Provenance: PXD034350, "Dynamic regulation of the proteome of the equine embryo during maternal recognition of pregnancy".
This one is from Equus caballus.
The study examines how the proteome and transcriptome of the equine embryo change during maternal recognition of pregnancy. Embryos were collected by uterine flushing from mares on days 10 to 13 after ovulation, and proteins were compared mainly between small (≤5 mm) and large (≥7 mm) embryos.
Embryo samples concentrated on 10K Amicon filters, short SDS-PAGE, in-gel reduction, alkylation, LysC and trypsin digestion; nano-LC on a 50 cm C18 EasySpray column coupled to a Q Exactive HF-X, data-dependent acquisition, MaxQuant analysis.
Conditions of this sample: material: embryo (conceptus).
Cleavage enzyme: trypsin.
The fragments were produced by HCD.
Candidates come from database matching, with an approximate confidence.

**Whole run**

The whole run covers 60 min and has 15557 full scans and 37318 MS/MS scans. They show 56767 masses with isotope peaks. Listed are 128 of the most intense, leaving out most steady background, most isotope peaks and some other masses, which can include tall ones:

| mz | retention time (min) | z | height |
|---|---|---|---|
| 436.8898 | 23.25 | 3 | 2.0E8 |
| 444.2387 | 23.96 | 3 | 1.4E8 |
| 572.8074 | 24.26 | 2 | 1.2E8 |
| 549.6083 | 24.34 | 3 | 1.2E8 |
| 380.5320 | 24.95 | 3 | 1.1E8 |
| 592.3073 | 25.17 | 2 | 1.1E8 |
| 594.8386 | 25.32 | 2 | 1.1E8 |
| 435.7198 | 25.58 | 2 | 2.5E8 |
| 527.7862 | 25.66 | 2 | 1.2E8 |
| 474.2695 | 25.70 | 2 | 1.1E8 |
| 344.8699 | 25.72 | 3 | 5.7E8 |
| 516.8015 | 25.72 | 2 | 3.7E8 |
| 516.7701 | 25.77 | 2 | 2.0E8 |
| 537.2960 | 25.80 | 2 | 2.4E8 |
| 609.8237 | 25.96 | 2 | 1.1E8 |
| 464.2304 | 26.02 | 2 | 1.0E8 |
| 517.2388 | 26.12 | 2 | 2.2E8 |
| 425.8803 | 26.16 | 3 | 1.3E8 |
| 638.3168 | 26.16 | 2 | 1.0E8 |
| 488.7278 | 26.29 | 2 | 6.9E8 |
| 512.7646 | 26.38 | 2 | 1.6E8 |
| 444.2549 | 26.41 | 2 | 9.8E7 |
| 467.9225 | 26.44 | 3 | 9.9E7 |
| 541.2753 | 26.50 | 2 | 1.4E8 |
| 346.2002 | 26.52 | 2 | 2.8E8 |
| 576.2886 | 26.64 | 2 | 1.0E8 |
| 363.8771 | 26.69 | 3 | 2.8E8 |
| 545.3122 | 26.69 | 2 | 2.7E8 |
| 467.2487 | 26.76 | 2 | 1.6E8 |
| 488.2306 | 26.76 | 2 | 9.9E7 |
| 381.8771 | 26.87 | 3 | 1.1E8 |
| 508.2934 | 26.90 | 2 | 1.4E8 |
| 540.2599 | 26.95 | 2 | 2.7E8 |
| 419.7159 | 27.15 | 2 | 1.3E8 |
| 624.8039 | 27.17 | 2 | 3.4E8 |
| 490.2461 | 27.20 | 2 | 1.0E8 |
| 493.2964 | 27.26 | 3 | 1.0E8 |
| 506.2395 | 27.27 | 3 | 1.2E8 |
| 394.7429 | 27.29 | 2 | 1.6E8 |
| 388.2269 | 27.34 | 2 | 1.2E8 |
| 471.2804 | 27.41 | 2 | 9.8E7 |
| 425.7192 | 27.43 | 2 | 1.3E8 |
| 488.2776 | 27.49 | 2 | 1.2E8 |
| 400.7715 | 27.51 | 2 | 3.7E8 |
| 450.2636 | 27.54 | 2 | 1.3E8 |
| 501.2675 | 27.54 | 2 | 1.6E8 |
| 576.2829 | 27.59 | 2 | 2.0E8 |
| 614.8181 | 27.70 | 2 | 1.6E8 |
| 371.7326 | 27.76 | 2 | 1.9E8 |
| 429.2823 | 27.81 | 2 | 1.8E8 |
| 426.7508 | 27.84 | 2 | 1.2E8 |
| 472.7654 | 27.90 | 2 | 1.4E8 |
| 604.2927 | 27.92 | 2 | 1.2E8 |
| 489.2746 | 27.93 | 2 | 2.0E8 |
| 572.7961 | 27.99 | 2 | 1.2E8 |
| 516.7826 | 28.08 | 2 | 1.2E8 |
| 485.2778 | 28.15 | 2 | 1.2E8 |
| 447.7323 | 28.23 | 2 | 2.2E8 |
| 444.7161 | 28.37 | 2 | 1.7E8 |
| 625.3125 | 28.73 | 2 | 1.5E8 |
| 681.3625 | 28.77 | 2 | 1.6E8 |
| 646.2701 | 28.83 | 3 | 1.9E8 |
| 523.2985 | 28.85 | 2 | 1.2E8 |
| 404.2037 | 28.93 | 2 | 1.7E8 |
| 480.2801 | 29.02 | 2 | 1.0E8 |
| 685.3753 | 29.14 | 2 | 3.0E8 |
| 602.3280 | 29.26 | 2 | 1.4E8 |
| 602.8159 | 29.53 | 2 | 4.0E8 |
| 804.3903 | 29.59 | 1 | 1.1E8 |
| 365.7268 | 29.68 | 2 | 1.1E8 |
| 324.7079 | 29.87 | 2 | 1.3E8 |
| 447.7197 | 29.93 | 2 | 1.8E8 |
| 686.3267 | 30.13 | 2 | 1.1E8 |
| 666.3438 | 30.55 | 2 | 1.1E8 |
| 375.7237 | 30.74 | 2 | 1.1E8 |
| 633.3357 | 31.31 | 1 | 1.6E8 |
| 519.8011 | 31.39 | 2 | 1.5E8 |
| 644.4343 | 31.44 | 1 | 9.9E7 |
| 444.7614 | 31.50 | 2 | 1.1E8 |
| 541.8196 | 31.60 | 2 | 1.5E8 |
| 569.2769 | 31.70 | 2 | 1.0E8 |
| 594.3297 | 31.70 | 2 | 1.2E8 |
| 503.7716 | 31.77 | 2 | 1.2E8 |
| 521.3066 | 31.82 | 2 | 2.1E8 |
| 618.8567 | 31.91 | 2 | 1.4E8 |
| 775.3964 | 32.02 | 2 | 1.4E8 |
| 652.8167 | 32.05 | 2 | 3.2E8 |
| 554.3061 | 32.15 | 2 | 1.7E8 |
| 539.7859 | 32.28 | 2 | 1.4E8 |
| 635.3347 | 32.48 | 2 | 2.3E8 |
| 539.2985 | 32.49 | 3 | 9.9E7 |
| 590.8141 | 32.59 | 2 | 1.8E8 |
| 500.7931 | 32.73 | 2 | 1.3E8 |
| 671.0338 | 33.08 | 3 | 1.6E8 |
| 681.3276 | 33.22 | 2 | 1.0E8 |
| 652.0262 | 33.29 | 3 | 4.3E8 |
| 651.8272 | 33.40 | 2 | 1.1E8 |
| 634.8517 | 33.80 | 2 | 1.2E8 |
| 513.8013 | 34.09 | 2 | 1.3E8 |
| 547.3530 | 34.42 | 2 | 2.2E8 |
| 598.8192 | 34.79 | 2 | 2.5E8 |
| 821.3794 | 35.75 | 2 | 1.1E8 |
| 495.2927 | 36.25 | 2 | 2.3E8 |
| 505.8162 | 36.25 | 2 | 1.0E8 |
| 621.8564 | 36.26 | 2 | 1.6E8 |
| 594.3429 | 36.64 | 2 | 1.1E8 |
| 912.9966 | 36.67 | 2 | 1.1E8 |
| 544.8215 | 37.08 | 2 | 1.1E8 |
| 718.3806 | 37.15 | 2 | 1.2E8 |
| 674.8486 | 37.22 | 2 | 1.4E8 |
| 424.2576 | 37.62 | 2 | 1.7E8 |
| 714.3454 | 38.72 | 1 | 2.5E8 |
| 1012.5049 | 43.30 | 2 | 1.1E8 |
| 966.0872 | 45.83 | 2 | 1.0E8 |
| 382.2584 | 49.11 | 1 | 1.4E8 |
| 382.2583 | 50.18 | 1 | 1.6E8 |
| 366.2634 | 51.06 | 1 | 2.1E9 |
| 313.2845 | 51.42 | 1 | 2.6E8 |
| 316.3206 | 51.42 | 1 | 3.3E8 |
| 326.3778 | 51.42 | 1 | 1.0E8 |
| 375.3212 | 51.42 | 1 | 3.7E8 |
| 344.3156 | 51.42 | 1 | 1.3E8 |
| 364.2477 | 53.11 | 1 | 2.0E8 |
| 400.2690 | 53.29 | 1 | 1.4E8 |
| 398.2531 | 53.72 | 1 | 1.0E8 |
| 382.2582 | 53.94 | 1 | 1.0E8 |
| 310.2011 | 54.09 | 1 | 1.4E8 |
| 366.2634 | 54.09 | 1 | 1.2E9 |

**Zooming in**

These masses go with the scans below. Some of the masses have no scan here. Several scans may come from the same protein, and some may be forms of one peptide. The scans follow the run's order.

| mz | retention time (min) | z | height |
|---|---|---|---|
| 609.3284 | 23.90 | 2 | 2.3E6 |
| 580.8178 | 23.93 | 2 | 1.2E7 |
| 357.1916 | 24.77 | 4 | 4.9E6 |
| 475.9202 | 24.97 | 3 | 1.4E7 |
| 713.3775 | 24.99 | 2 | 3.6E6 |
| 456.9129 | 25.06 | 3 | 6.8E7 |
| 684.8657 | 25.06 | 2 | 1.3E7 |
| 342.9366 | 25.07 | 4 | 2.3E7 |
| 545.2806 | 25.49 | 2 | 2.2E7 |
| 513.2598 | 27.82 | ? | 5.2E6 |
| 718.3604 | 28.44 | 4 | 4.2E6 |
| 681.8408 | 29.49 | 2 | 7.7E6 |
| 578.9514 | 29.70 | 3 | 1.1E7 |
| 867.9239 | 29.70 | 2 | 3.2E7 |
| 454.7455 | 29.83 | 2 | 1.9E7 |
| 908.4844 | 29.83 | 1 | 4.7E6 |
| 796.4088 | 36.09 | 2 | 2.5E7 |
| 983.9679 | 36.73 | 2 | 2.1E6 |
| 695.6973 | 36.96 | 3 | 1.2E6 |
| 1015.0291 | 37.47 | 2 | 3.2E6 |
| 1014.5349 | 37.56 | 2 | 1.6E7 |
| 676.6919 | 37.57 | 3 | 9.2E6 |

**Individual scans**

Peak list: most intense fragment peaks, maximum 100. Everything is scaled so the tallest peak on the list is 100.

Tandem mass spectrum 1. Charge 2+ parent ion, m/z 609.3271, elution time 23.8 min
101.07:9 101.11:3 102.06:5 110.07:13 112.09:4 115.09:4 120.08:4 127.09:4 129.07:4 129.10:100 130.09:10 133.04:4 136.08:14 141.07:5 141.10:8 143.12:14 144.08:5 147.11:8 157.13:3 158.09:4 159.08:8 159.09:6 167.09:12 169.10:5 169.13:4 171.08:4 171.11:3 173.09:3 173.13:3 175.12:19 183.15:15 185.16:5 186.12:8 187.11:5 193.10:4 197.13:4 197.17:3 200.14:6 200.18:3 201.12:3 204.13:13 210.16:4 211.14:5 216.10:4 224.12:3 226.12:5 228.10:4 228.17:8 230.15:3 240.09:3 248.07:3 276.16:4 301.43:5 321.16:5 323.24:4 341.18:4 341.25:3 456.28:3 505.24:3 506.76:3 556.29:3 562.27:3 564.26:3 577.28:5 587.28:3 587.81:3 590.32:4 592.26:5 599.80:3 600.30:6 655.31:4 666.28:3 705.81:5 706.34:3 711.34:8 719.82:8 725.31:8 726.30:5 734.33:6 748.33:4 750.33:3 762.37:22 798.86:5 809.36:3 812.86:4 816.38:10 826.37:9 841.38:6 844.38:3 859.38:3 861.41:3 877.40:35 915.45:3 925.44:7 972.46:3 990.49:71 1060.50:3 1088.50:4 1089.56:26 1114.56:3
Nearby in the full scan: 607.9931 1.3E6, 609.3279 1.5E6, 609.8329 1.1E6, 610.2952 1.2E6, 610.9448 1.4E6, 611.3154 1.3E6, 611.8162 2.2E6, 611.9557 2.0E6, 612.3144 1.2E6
Rank 1: KVIDD(+57.02)TNVTR, probability 0.90
Protein: Keratin 18 (KRT18, A0A9L0QY80) (or a close relative)
Peaks accounted for: a1 (101.11); immonium R-NH3 (112.09); y1-NH3 (158.09); y1 (175.12); a2 (200.18); b2-H2O (210.16); b2-NH3 (211.14); b2 (228.17); y2 (276.16); b3-H2O (323.24); b3 (341.25); b4 (456.28); y5 (590.32); y6 (762.37); y7-H2O (859.38); y7 (877.40); y8 (990.49); y9 (1089.56)

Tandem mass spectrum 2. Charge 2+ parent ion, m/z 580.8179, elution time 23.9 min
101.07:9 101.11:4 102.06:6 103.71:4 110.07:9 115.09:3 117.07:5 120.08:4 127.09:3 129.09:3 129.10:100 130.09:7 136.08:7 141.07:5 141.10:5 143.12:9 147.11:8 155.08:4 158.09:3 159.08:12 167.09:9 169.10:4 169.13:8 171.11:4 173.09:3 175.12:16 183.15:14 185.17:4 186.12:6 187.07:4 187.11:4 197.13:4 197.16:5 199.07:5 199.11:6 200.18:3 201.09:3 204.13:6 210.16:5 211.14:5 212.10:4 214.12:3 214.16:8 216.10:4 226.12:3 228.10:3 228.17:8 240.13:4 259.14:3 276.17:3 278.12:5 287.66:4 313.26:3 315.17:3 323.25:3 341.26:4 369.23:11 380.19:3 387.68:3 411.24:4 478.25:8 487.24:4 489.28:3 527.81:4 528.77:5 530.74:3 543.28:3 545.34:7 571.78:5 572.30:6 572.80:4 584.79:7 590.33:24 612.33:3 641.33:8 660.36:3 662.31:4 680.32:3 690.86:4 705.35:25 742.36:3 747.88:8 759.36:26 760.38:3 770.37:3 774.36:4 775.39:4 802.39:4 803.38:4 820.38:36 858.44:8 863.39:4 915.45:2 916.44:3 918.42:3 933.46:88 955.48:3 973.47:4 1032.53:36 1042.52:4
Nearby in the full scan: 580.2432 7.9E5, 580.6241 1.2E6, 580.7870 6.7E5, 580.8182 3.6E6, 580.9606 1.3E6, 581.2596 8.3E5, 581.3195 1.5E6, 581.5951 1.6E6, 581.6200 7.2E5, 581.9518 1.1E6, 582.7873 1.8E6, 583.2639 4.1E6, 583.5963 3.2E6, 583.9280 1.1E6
Against scan 1, this peptide measures about 57.02 Da lighter. Recurring here: that scan's b2, b3, y1, y2 and y5. Shifted by that mass: that scan's y6 to 705.35, y7 to 820.38, y8 to 933.46, y9 to 1032.53.
Rank 1: KVIDDTNVTR, probability 0.99
Protein: Keratin 18 (KRT18, A0A9L0QY80) (or a close relative)
Peaks accounted for: a1 (101.11); y1-NH3 (158.09); y1 (175.12); a2 (200.18); b2-H2O (210.16); b2-NH3 (211.14); b2 (228.17); y2-NH3 (259.14); y2 (276.17); a3 (313.26); int(TNV) (315.17); b3-H2O (323.25); b3 (341.26); y4 (489.28); prec-NH3 2+ (572.30); y5 (590.33); y6 (705.35); y7 (820.38); y8-H2O (915.45); y8-NH3 (916.44); y8 (933.46); y9 (1032.53)

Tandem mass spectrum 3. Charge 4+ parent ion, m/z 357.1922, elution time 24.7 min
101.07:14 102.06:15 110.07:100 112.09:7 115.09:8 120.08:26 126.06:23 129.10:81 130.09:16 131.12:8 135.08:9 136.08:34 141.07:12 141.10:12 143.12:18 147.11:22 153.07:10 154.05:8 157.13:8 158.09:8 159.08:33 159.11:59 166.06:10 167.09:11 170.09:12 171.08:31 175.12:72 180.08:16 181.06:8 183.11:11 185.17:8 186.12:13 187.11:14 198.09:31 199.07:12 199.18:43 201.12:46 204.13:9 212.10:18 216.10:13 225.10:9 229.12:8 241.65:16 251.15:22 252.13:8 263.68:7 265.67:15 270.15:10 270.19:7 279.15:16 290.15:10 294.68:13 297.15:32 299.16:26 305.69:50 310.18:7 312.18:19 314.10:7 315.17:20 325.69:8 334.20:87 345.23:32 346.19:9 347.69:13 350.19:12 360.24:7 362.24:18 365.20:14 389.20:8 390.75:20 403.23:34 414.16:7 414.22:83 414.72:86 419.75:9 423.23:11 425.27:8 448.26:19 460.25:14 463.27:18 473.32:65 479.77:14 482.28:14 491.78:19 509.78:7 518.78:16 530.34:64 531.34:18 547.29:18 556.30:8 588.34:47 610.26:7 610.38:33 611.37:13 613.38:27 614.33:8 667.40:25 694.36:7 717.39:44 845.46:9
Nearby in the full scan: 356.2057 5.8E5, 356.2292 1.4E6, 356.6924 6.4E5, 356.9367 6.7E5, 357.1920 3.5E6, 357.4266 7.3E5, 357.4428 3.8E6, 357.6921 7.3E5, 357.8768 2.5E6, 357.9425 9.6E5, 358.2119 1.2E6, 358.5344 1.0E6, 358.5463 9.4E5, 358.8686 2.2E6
Rank 1: no reliable match

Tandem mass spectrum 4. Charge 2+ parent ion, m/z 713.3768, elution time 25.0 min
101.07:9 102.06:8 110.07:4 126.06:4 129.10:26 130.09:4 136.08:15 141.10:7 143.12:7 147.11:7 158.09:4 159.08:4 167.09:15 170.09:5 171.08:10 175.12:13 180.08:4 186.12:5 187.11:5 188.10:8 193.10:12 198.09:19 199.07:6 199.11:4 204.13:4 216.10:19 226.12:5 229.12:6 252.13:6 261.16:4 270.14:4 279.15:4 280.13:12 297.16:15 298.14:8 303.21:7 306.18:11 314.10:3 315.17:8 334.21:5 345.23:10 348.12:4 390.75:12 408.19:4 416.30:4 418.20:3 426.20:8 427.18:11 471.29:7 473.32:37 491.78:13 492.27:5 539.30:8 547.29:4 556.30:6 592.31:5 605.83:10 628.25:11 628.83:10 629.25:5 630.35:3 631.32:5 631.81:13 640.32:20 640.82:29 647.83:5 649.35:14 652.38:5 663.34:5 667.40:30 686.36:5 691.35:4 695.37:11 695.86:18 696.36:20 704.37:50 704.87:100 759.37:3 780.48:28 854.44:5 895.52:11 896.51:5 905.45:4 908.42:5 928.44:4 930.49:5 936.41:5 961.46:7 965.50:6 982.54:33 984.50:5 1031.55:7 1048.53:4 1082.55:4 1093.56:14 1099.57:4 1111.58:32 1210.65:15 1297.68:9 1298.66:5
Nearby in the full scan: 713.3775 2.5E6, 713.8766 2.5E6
Rank 1: QSVESDIH(+57.02)GLRK, probability 0.90
Protein: Keratin 18 (KRT18, A0A9L0QY80) (or a close relative)
Peaks accounted for: a1 (101.07); immonium E (102.06); immonium H (110.07); y1-H2O (129.10); y1-NH3 (130.09); y1 (147.11); int(SV) (187.11); a2 (188.10); b2-H2O (198.09); b2-NH3 (199.07); b2 (216.10); int(VE) (229.12); b3-H2O (297.16); b3-NH3 (298.14); y2 (303.21); b3 (315.17); y6 2+ (390.75); y3 (416.30); b4-H2O (426.20); b4-NH3 (427.18); y4 (473.32); y8 2+ (491.78); y9-H2O 2+ (547.29); y9 2+ (556.30); y10 2+ (605.83); b6-H2O (628.25); b6-NH3 (629.25); b11-H2O 2+ (631.32); b11-NH3 2+ (631.81); b11 2+ (640.32); b11 2+ 13C (640.82); y11 2+ (649.35); y5 (667.40); prec-H2O 2+ (704.37); prec-NH3 2+ (704.87); y6 (780.48); y7 (895.52); b8-NH3 (936.41); y8 (982.54); y9 (1111.58); y10 (1210.65); y11 (1297.68)

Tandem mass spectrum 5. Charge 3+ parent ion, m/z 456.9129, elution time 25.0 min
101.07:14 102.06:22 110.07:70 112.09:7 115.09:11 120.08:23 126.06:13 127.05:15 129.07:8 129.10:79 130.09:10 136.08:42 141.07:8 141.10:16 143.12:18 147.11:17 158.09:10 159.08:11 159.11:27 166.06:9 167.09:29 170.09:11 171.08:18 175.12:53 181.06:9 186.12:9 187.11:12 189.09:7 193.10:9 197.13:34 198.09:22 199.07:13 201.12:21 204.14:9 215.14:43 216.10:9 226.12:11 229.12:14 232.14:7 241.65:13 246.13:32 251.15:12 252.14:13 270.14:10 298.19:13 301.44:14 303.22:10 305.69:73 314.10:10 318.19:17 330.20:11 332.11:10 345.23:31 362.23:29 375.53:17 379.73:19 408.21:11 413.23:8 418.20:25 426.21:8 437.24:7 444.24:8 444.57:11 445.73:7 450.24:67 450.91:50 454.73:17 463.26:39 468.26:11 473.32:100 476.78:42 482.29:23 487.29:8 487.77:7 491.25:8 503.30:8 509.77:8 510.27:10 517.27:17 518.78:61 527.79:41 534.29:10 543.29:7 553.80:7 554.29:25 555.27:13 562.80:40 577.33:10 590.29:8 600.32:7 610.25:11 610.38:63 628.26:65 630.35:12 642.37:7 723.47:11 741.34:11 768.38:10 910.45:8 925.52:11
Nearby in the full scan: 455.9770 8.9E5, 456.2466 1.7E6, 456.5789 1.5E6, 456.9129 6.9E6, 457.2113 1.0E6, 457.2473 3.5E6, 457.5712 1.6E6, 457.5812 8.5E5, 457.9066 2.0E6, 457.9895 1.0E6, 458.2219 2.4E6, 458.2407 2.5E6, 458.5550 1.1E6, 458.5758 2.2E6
Relative to scan 4, this peptide measures about 57.02 Da lighter. Recurring here: scan 4's b2, y1, y2 and y4. Shifted by that mass, divided by the ion's charge: that scan's y5 to 610.38, y6 to 723.47, y6 2+ to 362.23, y8 to 925.52, y8 2+ to 463.26.
Rank 1: QSVESDIHGLRK, probability 0.99
Protein: Keratin 18 (KRT18, A0A9L0QY80) (or a close relative)
Peaks accounted for: a1 (101.07); immonium E (102.06); immonium H (110.07); immonium R-NH3 (112.09); y1-H2O (129.10); y1-NH3 (130.09); y1 (147.11); b2-H2O (198.09); b2-NH3 (199.07); b2 (216.10); y2 (303.22); y5 2+ (305.69); int(ESD-H2O) (314.10); int(ESD) (332.11); y6 2+ (362.23); prec-H2O 3+ (450.91); y8 2+ (463.26); y4 (473.32); y9-H2O 2+ (518.78); y9 2+ (527.79); y10 2+ (577.33); y5 (610.38); b6-H2O (628.26); y6 (723.47); b7-H2O (741.34); y8 (925.52)

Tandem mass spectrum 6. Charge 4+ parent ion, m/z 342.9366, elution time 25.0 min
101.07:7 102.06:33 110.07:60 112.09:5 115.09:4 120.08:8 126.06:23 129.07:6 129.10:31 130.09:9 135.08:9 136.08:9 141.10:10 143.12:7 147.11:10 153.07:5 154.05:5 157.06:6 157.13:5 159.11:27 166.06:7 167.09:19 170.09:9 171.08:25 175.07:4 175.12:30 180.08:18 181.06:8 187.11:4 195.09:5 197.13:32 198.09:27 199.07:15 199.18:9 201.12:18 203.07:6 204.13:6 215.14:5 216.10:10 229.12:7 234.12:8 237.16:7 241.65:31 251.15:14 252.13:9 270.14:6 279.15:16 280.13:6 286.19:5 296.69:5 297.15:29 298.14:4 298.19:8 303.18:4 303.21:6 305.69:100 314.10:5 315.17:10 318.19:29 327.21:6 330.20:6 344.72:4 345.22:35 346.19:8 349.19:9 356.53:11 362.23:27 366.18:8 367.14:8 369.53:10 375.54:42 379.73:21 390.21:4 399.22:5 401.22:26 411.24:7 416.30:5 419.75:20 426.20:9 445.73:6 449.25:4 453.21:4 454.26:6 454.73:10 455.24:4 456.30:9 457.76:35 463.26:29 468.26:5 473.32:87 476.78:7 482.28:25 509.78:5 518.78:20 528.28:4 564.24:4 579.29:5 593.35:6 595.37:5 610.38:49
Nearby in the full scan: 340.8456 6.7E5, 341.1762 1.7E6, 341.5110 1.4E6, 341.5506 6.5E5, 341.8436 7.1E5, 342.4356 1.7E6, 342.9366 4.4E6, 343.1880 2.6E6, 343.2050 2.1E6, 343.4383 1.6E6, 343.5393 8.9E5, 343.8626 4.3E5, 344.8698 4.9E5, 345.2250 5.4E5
Same neutral mass as scan 5, at another charge and at about the same time. Recurring here: scan 5's b2, y1, y2, y4, y5, y5 2+, y6 2+ and y8 2+.
Rank 1: QSVESDIHGLRK, probability 0.99
Protein: Keratin 18 (KRT18, A0A9L0QY80) (or a close relative)
Peaks accounted for: a1 (101.07); immonium E (102.06); immonium H (110.07); immonium R-NH3 (112.09); y1-H2O (129.10); y1-NH3 (130.09); y1 (147.11); int(SV-CO) (159.11); int(HG-CO) (167.09); int(SD-CO) (175.07); int(SV) (187.11); int(HG) (195.09); b2-H2O (198.09); b2-NH3 (199.07); int(VE-CO) (201.12); int(SD) (203.07); y5 3+ (204.13); b2 (216.10); int(VE) (229.12); y4 2+ (237.16); int(IH) (251.15); y2-NH3 (286.19); b3-H2O (297.15); b3-NH3 (298.14); y2 (303.21); y5 2+ (305.69); b3 (315.17); int(GLR) (327.21); y6 2+ (362.23); int(DIH) (366.18); y7-NH3 2+ (411.24); y3 (416.30); y7 2+ (419.75); b4-H2O (426.20); int(SDIH) (453.21); y8-H2O 2+ (454.26); y4-NH3 (456.30); y8 2+ (463.26); y4 (473.32); y9-H2O 2+ (518.78); y5-NH3 (593.35); y5 (610.38)

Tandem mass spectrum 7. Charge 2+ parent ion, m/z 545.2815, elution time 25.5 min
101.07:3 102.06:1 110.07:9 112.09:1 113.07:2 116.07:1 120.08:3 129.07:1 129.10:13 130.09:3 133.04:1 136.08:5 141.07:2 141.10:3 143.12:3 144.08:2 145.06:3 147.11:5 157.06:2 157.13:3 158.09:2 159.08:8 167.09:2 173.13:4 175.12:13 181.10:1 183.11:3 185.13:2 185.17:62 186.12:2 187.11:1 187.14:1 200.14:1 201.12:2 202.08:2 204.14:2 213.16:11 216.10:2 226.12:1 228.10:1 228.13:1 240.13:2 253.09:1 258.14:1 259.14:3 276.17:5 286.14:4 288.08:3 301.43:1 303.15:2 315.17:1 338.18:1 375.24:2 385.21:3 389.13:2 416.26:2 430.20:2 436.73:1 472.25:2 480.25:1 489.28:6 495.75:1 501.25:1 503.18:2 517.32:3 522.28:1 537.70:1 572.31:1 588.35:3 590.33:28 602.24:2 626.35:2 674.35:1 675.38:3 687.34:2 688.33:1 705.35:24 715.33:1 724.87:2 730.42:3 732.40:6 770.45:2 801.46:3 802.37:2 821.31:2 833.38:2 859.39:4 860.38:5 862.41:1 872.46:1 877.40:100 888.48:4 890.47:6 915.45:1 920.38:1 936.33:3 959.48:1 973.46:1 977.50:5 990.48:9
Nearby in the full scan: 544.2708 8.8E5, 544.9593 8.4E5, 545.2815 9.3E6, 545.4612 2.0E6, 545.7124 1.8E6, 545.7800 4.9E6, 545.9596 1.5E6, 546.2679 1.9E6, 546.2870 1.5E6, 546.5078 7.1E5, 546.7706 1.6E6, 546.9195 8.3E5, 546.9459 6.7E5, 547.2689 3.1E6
Relative to scan 2, the neutral mass is about 71.07 Da lighter. The peaks in common include scan 2's y1, y2, y4, y5 and y6.
Rank 1: VID(+57.02)DTNVTR, probability 0.90
Protein: Keratin 18 (KRT18, A0A9L0QY80) (or a close relative)
Peaks accounted for: immonium R-NH3 (112.09); y1-NH3 (158.09); int(VT-CO) (173.13); y1 (175.12); int(VT-H2O) (183.11); a2 (185.17); int(VT) (201.12); b2 (213.16); int(TN) (216.10); int(ID(+57.02)-CO) (258.14); y2-NH3 (259.14); y2 (276.17); int(ID(+57.02)) (286.14); int(D(+57.02)D) (288.08); int(TNV) (315.17); y3 (375.24); b3 (385.21); int(D(+57.02)DT) (389.13); y7-H2O 2+ (430.20); y4-NH3 (472.25); y4 (489.28); y8 2+ (495.75); int(D(+57.02)DTN) (503.18); y5-H2O (572.31); y5 (590.33); y6-H2O (687.34); y6-NH3 (688.33); y6 (705.35); b6 (715.33); y7-H2O (859.39); y7-NH3 (860.38); y7 (877.40); b8 (915.45); y8-NH3 (973.46); y8 (990.48)

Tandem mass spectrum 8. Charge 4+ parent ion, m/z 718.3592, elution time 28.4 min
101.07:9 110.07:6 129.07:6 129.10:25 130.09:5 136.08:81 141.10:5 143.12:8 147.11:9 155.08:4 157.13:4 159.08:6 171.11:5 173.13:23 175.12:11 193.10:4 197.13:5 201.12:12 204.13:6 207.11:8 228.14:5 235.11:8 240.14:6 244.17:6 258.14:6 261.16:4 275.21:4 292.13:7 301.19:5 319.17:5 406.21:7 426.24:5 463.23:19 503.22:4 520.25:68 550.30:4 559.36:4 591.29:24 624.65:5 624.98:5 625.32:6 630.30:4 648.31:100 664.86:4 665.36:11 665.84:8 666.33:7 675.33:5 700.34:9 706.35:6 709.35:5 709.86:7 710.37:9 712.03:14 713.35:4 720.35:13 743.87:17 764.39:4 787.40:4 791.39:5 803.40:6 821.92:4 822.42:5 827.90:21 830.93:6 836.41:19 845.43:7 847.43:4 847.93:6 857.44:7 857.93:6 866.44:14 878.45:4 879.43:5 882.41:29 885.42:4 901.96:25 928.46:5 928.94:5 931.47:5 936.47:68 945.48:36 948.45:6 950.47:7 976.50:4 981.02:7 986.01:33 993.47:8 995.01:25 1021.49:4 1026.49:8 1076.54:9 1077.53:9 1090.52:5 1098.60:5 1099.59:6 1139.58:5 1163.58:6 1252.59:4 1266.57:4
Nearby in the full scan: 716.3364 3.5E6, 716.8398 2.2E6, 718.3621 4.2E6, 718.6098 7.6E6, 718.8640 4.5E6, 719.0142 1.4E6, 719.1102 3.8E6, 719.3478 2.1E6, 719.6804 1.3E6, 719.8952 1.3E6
Rank 1: SLGSVQSPSHRGPPVSSAASVYAGAGGSGSR, probability 0.99
Protein: Keratin 18 (KRT18, A0A9L0QY80) (or a close relative)
Peaks accounted for: immonium Q (101.07); immonium H (110.07); int(AG) (129.07); immonium Y (136.08); int(LG-CO) (143.12); int(GP) (155.08); int(SA) (159.08); int(LG) (171.11); a2 (173.13); y1 (175.12); int(PV) (197.13); b2 (201.12); int(YA-CO) (207.11); int(VQ) (228.14); int(YA) (235.11); b3-H2O (240.14); b3 (258.14); int(YAG) (292.13); y3 (319.17); y4 (406.21); b5-H2O (426.24); y5 (463.23); y6-NH3 (503.22); y6 (520.25); y7 (591.29); y8-H2O (630.30); y8 (648.31); b16 2+ (787.40); b26 3+ (803.40); b17-H2O 2+ (821.92); b17-H2O 2+ 13C (822.42); b17 2+ (830.93); b18-H2O 2+ (857.44); b18-NH3 2+ (857.93); b18 2+ (866.44); y10 (882.41); b19 2+ (901.96); y30 3+ (928.46); b20-H2O 2+ (936.47); b20 2+ (945.48); b21-H2O 2+ (986.01); b21 2+ (995.01); b22 2+ (1076.54)

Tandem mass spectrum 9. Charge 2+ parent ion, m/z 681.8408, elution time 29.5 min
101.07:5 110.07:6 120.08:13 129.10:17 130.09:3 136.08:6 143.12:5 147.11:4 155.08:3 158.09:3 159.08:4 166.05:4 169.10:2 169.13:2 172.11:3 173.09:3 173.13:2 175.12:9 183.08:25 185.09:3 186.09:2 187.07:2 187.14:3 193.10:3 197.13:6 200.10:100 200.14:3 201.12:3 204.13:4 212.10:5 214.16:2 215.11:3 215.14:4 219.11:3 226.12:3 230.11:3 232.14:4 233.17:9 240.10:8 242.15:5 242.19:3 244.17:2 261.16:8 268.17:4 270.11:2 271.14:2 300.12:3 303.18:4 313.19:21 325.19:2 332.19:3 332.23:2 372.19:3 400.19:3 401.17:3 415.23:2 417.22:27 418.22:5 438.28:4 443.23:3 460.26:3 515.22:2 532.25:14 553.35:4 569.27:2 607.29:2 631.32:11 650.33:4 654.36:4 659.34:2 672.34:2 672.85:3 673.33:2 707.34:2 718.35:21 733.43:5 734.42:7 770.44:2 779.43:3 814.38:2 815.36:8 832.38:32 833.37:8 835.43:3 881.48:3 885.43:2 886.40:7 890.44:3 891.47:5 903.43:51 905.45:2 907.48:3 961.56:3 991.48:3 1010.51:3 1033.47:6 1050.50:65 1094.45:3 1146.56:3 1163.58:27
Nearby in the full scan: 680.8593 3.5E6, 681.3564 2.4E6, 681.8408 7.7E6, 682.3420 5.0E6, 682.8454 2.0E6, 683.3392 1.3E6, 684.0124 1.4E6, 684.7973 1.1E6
Rank 1: unassigned

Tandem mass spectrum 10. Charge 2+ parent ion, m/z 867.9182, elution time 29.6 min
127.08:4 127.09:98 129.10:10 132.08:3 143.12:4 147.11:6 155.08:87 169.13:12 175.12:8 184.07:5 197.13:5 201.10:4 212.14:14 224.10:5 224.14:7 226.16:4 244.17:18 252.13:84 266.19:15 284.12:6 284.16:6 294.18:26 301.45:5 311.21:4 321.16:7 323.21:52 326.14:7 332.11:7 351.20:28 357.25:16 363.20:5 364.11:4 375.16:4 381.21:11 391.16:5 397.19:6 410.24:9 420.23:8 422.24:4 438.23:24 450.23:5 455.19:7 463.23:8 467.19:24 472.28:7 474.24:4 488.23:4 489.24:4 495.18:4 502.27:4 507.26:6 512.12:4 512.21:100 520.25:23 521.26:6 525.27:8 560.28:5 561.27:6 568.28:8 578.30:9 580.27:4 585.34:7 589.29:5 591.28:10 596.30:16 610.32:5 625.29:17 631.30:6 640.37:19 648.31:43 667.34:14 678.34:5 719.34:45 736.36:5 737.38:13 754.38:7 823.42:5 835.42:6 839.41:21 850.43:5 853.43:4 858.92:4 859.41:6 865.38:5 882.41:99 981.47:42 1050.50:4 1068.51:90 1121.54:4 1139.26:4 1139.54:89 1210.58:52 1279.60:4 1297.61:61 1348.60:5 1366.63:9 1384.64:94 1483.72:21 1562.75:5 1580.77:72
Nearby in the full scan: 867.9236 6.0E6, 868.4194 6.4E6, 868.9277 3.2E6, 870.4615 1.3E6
Against scan 8, this peptide measures about 1135.59 Da lighter. Recurring here: that scan's y1, y5, y6, y7, y8 and y10.
Rank 1: GPPVSSAASVYAGAGGSGSR, probability 0.90
Protein: Keratin 18 (KRT18, A0A9L0QY80) (or a close relative)
Peaks accounted for: a2 (127.09); b2 (155.08); int(PV-CO) (169.13); y1 (175.12); int(PV) (197.13); a3 (224.14); b3 (252.13); int(PVS) (284.16); int(PPV) (294.18); a4 (323.21); b4 (351.20); int(PPVS) (381.21); a5 (410.24); b5-H2O (420.23); b5 (438.23); y5 (463.23); b6-H2O (507.26); y6 (520.25); b6 (525.27); y13-H2O 2+ (561.27); b7-H2O (578.30); y7 (591.28); b7 (596.30); y8 (648.31); b8 (667.34); y9 (719.34); b9-H2O (736.36); b9 (754.38); b10-H2O (835.42); y19 2+ (839.41); prec-H2O 2+ (858.92); prec-NH3 2+ (859.41); y10-NH3 (865.38); y10 (882.41); y11 (981.47); y12-H2O (1050.50); y12 (1068.51); y13-H2O (1121.54); y13 (1139.54); y14 (1210.58); y15-H2O (1279.60); y15 (1297.61); y16-H2O (1366.63); y16 (1384.64); y17 (1483.72); y18-H2O (1562.75); y18 (1580.77)

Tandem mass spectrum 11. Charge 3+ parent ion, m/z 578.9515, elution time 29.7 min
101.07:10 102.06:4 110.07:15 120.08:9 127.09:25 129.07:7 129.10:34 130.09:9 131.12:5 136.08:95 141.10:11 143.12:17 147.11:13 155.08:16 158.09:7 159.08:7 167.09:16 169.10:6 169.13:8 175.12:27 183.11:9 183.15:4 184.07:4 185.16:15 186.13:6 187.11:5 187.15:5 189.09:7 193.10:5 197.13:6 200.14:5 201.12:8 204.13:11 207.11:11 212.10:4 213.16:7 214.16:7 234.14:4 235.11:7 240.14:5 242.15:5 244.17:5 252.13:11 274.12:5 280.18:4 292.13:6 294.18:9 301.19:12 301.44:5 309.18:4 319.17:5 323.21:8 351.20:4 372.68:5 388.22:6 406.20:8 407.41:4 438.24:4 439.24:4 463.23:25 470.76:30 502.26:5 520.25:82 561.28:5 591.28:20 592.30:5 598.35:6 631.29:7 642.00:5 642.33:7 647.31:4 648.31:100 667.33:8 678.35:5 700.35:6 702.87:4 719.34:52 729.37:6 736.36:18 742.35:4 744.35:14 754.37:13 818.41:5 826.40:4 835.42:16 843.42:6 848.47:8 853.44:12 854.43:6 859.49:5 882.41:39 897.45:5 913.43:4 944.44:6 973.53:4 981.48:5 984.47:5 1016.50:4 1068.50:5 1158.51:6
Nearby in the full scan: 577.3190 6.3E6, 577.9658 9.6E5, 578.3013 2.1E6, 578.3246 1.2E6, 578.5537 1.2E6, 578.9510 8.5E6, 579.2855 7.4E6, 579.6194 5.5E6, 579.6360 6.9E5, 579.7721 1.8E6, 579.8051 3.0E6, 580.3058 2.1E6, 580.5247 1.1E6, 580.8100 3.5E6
Same neutral mass as scan 10, at another charge and at about the same time. The peaks in common include that scan's y5, y6, y7, y8, y9, y10, y11 and y12.
Rank 1: GPPVSSAASVYAGAGGSGSR, probability 0.99
Protein: Keratin 18 (KRT18, A0A9L0QY80) (or a close relative)
Peaks accounted for: int(AG-CO) (101.07); a2 (127.09); int(AG) (129.07); immonium Y (136.08); b2 (155.08); y1-NH3 (158.09); int(SA) (159.08); int(VS-H2O) (169.10); int(PV-CO) (169.13); y1 (175.12); int(VS) (187.11); int(PV) (197.13); int(YA-CO) (207.11); int(YA) (235.11); b3 (252.13); int(YAG) (292.13); int(PPV) (294.18); y3 (319.17); a4 (323.21); b4 (351.20); y4 (406.20); b5 (438.24); y5 (463.23); y6 (520.25); y7 (591.28); y8-NH3 (631.29); y8 (648.31); b8 (667.33); y9 (719.34); b9-H2O (736.36); y17 2+ (742.35); b9 (754.37); b10-H2O (835.42); b10 (853.44); y10 (882.41); y11 (981.48); b11 (1016.50); y12 (1068.50)

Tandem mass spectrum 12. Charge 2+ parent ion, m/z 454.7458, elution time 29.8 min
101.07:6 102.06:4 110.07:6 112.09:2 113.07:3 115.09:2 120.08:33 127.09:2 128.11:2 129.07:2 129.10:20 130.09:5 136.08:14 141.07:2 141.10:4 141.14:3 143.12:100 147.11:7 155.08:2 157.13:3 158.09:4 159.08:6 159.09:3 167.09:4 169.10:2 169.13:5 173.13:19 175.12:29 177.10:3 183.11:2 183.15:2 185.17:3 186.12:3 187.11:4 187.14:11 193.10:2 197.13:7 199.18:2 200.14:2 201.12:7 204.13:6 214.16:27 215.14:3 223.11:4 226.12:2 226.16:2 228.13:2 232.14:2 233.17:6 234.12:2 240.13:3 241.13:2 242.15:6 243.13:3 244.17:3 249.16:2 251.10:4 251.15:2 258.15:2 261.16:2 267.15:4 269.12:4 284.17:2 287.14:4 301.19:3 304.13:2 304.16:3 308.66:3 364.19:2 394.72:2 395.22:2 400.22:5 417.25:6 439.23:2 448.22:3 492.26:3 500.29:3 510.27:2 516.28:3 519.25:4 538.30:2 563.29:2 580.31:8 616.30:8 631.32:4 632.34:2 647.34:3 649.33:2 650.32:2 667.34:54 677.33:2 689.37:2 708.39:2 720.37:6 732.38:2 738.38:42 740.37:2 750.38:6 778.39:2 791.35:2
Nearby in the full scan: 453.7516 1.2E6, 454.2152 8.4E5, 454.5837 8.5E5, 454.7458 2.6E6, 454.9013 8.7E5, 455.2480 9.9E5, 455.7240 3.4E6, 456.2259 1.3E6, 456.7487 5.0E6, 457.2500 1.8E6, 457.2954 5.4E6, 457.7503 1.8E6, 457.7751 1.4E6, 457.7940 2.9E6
Rank 1: (+57.02)-LASYLER, probability 0.85
Protein: Keratin 18 (KRT18, A0A9L0QY80) (or a close relative)
Peaks accounted for: immonium E (102.06); immonium R-NH3 (112.09); immonium Y (136.08); int(AS-H2O) (141.07); a1 (143.12); y1-NH3 (158.09); int(AS) (159.08); y1 (175.12); a2 (214.16); int(LE-CO) (215.14); b2 (242.15); int(LE) (243.13); y2-NH3 (287.14); a3 (301.19); y2 (304.16); int(SYL) (364.19); y3-NH3 (400.22); y3 (417.25); y4-NH3 (563.29); y4 (580.31); y5-H2O (649.33); y5 (667.34); y6-H2O (720.37); y6 (738.38)

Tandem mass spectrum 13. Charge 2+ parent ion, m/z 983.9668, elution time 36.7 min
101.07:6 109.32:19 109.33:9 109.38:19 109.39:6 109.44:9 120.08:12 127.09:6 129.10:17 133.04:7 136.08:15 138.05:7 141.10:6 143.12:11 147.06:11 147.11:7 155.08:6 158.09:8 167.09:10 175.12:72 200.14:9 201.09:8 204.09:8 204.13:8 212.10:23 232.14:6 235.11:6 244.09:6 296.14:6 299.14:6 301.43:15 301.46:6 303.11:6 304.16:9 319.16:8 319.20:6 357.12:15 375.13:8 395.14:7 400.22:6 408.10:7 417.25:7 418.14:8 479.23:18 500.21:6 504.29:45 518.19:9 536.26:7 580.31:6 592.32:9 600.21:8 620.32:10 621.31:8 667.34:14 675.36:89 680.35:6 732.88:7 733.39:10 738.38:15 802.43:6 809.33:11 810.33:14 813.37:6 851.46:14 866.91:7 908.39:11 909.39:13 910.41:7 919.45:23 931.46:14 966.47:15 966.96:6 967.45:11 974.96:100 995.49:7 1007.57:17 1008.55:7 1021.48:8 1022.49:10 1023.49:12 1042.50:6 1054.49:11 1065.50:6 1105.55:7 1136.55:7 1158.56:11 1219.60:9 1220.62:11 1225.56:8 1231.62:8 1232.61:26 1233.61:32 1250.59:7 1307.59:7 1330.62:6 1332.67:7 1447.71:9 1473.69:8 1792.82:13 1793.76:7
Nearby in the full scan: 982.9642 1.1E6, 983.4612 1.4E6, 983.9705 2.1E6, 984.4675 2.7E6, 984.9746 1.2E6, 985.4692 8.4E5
Rank 1: (+43.01)-EAMQDLNDRLASYLER, probability 0.30
Protein: Keratin 18 (KRT18, A0A9L0QY80) (or a close relative), if the peptide is right
Peaks accounted for: immonium Q (101.07); immonium Y (136.08); y1-NH3 (158.09); y1 (175.12); b2 (244.09); y2 (304.16); b3-H2O (357.12); b3 (375.13); y3-NH3 (400.22); y3 (417.25); y8 2+ (504.29); y4 (580.31); b5-H2O (600.21); y5 (667.34); y11 2+ (675.36); y12 2+ (732.88); y6 (738.38); y7 (851.46); prec-H2O 2+ (974.96); y8 (1007.57); y10-NH3 (1219.60); y12-NH3 (1447.71); b15 (1792.82)

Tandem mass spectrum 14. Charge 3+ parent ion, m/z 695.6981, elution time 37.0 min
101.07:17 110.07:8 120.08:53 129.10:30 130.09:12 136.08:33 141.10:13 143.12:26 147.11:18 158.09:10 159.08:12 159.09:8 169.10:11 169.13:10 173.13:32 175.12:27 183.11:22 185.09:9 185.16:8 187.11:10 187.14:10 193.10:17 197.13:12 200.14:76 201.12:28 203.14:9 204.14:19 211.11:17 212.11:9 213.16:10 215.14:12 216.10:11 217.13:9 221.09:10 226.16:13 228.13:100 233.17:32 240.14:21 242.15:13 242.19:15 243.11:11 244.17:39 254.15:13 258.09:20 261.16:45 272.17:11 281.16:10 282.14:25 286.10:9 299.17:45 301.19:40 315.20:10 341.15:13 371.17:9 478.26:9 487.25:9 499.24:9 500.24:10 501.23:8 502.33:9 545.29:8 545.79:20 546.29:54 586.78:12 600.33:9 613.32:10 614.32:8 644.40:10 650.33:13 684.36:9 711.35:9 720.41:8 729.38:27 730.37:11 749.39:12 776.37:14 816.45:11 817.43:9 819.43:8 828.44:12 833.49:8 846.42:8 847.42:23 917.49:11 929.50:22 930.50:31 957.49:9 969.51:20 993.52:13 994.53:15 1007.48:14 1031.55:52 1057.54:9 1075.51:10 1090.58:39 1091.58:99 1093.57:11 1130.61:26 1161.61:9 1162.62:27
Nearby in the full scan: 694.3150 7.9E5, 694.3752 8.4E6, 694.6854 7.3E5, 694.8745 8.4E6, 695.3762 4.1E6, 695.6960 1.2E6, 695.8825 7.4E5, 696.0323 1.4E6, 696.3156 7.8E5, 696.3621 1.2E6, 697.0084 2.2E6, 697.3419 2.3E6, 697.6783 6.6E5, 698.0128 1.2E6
Rank 1: SLQNQITNSGLTVELD(+57.02)APK, probability 0.75
Protein: Keratin 18 (KRT18, A0A9L0QY80) (or a close relative), if the peptide is right
Peaks accounted for: immonium Q (101.07); y1-H2O (129.10); y1-NH3 (130.09); y1 (147.11); a2 (173.13); b2-H2O (183.11); b2 (201.12); y2-H2O (226.16); y2 (244.17); a3 (301.19); y3 (315.20); y4 (487.25); y5 (600.33); b6 (684.36); y6 (729.38); y14-NH3 2+ (749.39); y7 (828.44); y8 (929.50)

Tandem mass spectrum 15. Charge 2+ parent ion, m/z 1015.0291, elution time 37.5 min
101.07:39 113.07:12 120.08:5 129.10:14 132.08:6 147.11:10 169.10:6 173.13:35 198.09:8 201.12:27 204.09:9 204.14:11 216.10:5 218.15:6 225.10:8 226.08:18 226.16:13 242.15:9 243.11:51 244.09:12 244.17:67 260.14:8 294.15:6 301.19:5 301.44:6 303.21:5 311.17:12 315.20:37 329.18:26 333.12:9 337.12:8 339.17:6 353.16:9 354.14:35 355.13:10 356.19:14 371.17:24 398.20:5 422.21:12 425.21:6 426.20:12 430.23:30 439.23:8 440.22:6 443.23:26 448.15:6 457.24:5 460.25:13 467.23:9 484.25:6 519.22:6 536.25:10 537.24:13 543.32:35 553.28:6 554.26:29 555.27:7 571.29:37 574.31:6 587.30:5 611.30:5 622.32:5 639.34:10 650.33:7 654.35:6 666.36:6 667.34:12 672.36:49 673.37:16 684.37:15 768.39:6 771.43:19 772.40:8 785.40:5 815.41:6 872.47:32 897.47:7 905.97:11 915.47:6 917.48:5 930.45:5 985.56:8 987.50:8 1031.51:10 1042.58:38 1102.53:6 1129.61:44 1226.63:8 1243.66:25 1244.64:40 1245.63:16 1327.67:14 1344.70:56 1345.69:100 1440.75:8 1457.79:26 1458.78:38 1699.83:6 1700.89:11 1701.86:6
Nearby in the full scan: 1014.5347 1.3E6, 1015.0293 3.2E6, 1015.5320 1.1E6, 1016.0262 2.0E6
Rank 1: SLQNQITN(+0.98)SGLTVELDAPK, probability 0.90; else SLQNQITNSGLTVELDAPK isolated at M+1, probability 0.05
Protein: Keratin 18 (KRT18, A0A9L0QY80) (or a close relative)
Peaks accounted for (best match): immonium Q (101.07); y1-H2O (129.10); y1 (147.11); int(AP) (169.10); a2 (173.13); b2 (201.12); y2-H2O (226.16); int(LQ) (242.15); int(QN) (243.11); y2 (244.17); a3 (301.19); b3-H2O (311.17); y3 (315.20); b3 (329.18); int(LQN) (356.19); int(QNQ) (371.17); b4-H2O (425.21); b4-NH3 (426.20); y4 (430.23); b4 (443.23); int(LQNQ) (484.25); y5 (543.32); b5-H2O (553.28); b5-NH3 (554.26); b5 (571.29); y6-H2O (654.35); b6-H2O (666.36); b6-NH3 (667.34); y6 (672.36); b6 (684.37); b7-NH3 (768.39); y7 (771.43); y8 (872.47); y17-H2O 2+ (905.97); y9 (985.56); y10 (1042.58); y11 (1129.61); y12-H2O (1226.63); y12 (1244.64); y13-H2O (1327.67); y13 (1345.69); y14-H2O (1440.75); y14 (1458.78); y16 (1700.89)

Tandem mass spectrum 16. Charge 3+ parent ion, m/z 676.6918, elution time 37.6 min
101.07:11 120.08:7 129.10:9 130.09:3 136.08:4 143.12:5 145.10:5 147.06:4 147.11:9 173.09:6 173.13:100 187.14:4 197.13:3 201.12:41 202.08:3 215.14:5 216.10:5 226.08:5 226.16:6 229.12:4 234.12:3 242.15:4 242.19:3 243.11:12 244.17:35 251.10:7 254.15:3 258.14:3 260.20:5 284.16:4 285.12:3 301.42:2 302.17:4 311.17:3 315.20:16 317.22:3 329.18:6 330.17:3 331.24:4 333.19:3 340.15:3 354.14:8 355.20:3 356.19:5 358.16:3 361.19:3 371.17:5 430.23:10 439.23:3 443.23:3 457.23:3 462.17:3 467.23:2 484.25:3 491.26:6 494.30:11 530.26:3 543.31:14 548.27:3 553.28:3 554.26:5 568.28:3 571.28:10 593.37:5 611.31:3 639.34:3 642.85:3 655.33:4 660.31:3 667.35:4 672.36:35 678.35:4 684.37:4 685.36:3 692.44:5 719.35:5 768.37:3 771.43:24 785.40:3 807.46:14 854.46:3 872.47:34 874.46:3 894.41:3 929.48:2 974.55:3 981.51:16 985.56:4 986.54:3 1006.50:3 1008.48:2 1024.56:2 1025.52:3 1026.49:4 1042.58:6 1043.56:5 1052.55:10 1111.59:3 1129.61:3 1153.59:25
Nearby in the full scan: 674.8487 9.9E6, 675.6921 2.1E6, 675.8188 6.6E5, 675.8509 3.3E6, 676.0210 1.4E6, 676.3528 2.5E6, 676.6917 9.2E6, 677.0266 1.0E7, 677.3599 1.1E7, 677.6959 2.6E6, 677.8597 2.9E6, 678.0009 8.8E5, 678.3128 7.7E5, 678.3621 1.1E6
Compared with scan 15, this peptide measures about 0.99 Da lighter. The peaks in common include scan 15's y4, y5, y6, y7, y8, y9, y10 and y11.
Rank 1: SLQNQITNSGLTVELDAPK, probability 0.99
Protein: Keratin 18 (KRT18, A0A9L0QY80) (or a close relative)
Peaks accounted for: immonium Q (101.07); y1-H2O (129.10); y1-NH3 (130.09); y1 (147.11); a2 (173.13); int(IT-CO) (187.14); int(IT-H2O) (197.13); b2 (201.12); int(NS) (202.08); int(IT) (215.14); int(TN) (216.10); y2-H2O (226.16); int(VE) (229.12); int(LQ) (242.15); int(QN) (243.11); y2 (244.17); int(SGL) (258.14); b3-H2O (311.17); y3 (315.20); b3 (329.18); int(TVE) (330.17); int(ELD-H2O) (340.15); int(LQN) (356.19); int(ELD) (358.16); int(QNQ) (371.17); y4 (430.23); b4 (443.23); int(LQNQ) (484.25); y5 (543.31); b5-H2O (553.28); b5-NH3 (554.26); b5 (571.28); y6-NH3 (655.33); b6-NH3 (667.35); y6 (672.36); b6 (684.37); y7 (771.43); y8-H2O (854.46); y8 (872.47); y9 (985.56); y10-H2O (1024.56); b10-NH3 (1026.49); y10 (1042.58); y11 (1129.61)

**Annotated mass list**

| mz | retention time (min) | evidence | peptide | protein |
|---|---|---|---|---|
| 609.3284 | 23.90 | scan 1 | KVIDD(+57.02)TNVTR | KRT18 (or a close relative) |
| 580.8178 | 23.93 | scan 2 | KVIDDTNVTR | KRT18 (or a close relative) |
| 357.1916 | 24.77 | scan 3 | no label | - |
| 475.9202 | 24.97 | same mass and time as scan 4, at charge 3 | QSVESDIH(+57.02)GLRK | KRT18 (or a close relative) |
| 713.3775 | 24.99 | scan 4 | QSVESDIH(+57.02)GLRK | KRT18 (or a close relative) |
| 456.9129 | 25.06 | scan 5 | QSVESDIHGLRK | KRT18 (or a close relative) |
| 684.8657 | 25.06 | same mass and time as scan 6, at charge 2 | QSVESDIHGLRK | KRT18 (or a close relative) |
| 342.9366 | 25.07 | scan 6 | QSVESDIHGLRK | KRT18 (or a close relative) |
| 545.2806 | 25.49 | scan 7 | VID(+57.02)DTNVTR | KRT18 (or a close relative) |
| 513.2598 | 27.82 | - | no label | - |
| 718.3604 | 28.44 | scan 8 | SLGSVQSPSHRGPPVSSAASVYAGAGGSGSR | KRT18 (or a close relative) |
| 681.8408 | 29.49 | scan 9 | no label | - |
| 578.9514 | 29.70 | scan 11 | GPPVSSAASVYAGAGGSGSR | KRT18 (or a close relative) |
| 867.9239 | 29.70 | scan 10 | GPPVSSAASVYAGAGGSGSR | KRT18 (or a close relative) |
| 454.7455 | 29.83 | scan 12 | (+57.02)-LASYLER | KRT18 (or a close relative) |
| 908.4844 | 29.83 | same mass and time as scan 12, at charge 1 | (+57.02)-LASYLER | KRT18 (or a close relative) |
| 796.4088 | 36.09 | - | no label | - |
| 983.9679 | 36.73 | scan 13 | (+43.01)-EAMQDLNDRLASYLER (only a guess) | KRT18 (or a close relative), if the peptide is right |
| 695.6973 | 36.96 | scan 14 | SLQNQITNSGLTVELD(+57.02)APK (uncertain) | KRT18 (or a close relative), if the peptide is right |
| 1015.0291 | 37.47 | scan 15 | SLQNQITN(+0.98)SGLTVELDAPK | KRT18 (or a close relative) |
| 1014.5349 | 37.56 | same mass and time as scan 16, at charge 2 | SLQNQITNSGLTVELDAPK | KRT18 (or a close relative) |
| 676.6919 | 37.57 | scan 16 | SLQNQITNSGLTVELDAPK | KRT18 (or a close relative) |

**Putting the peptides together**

- Scans 1, 2, 4, 5, 6, 7, 8, 10, 11, 12, 15 and 16: 7 peptides of Keratin 18 (KRT18, A0A9L0QY80). These scans cover residues 15-45, 99-105, 184-204 and 231-249 of its 438 residues. Scans 13 and 14 may belong here too.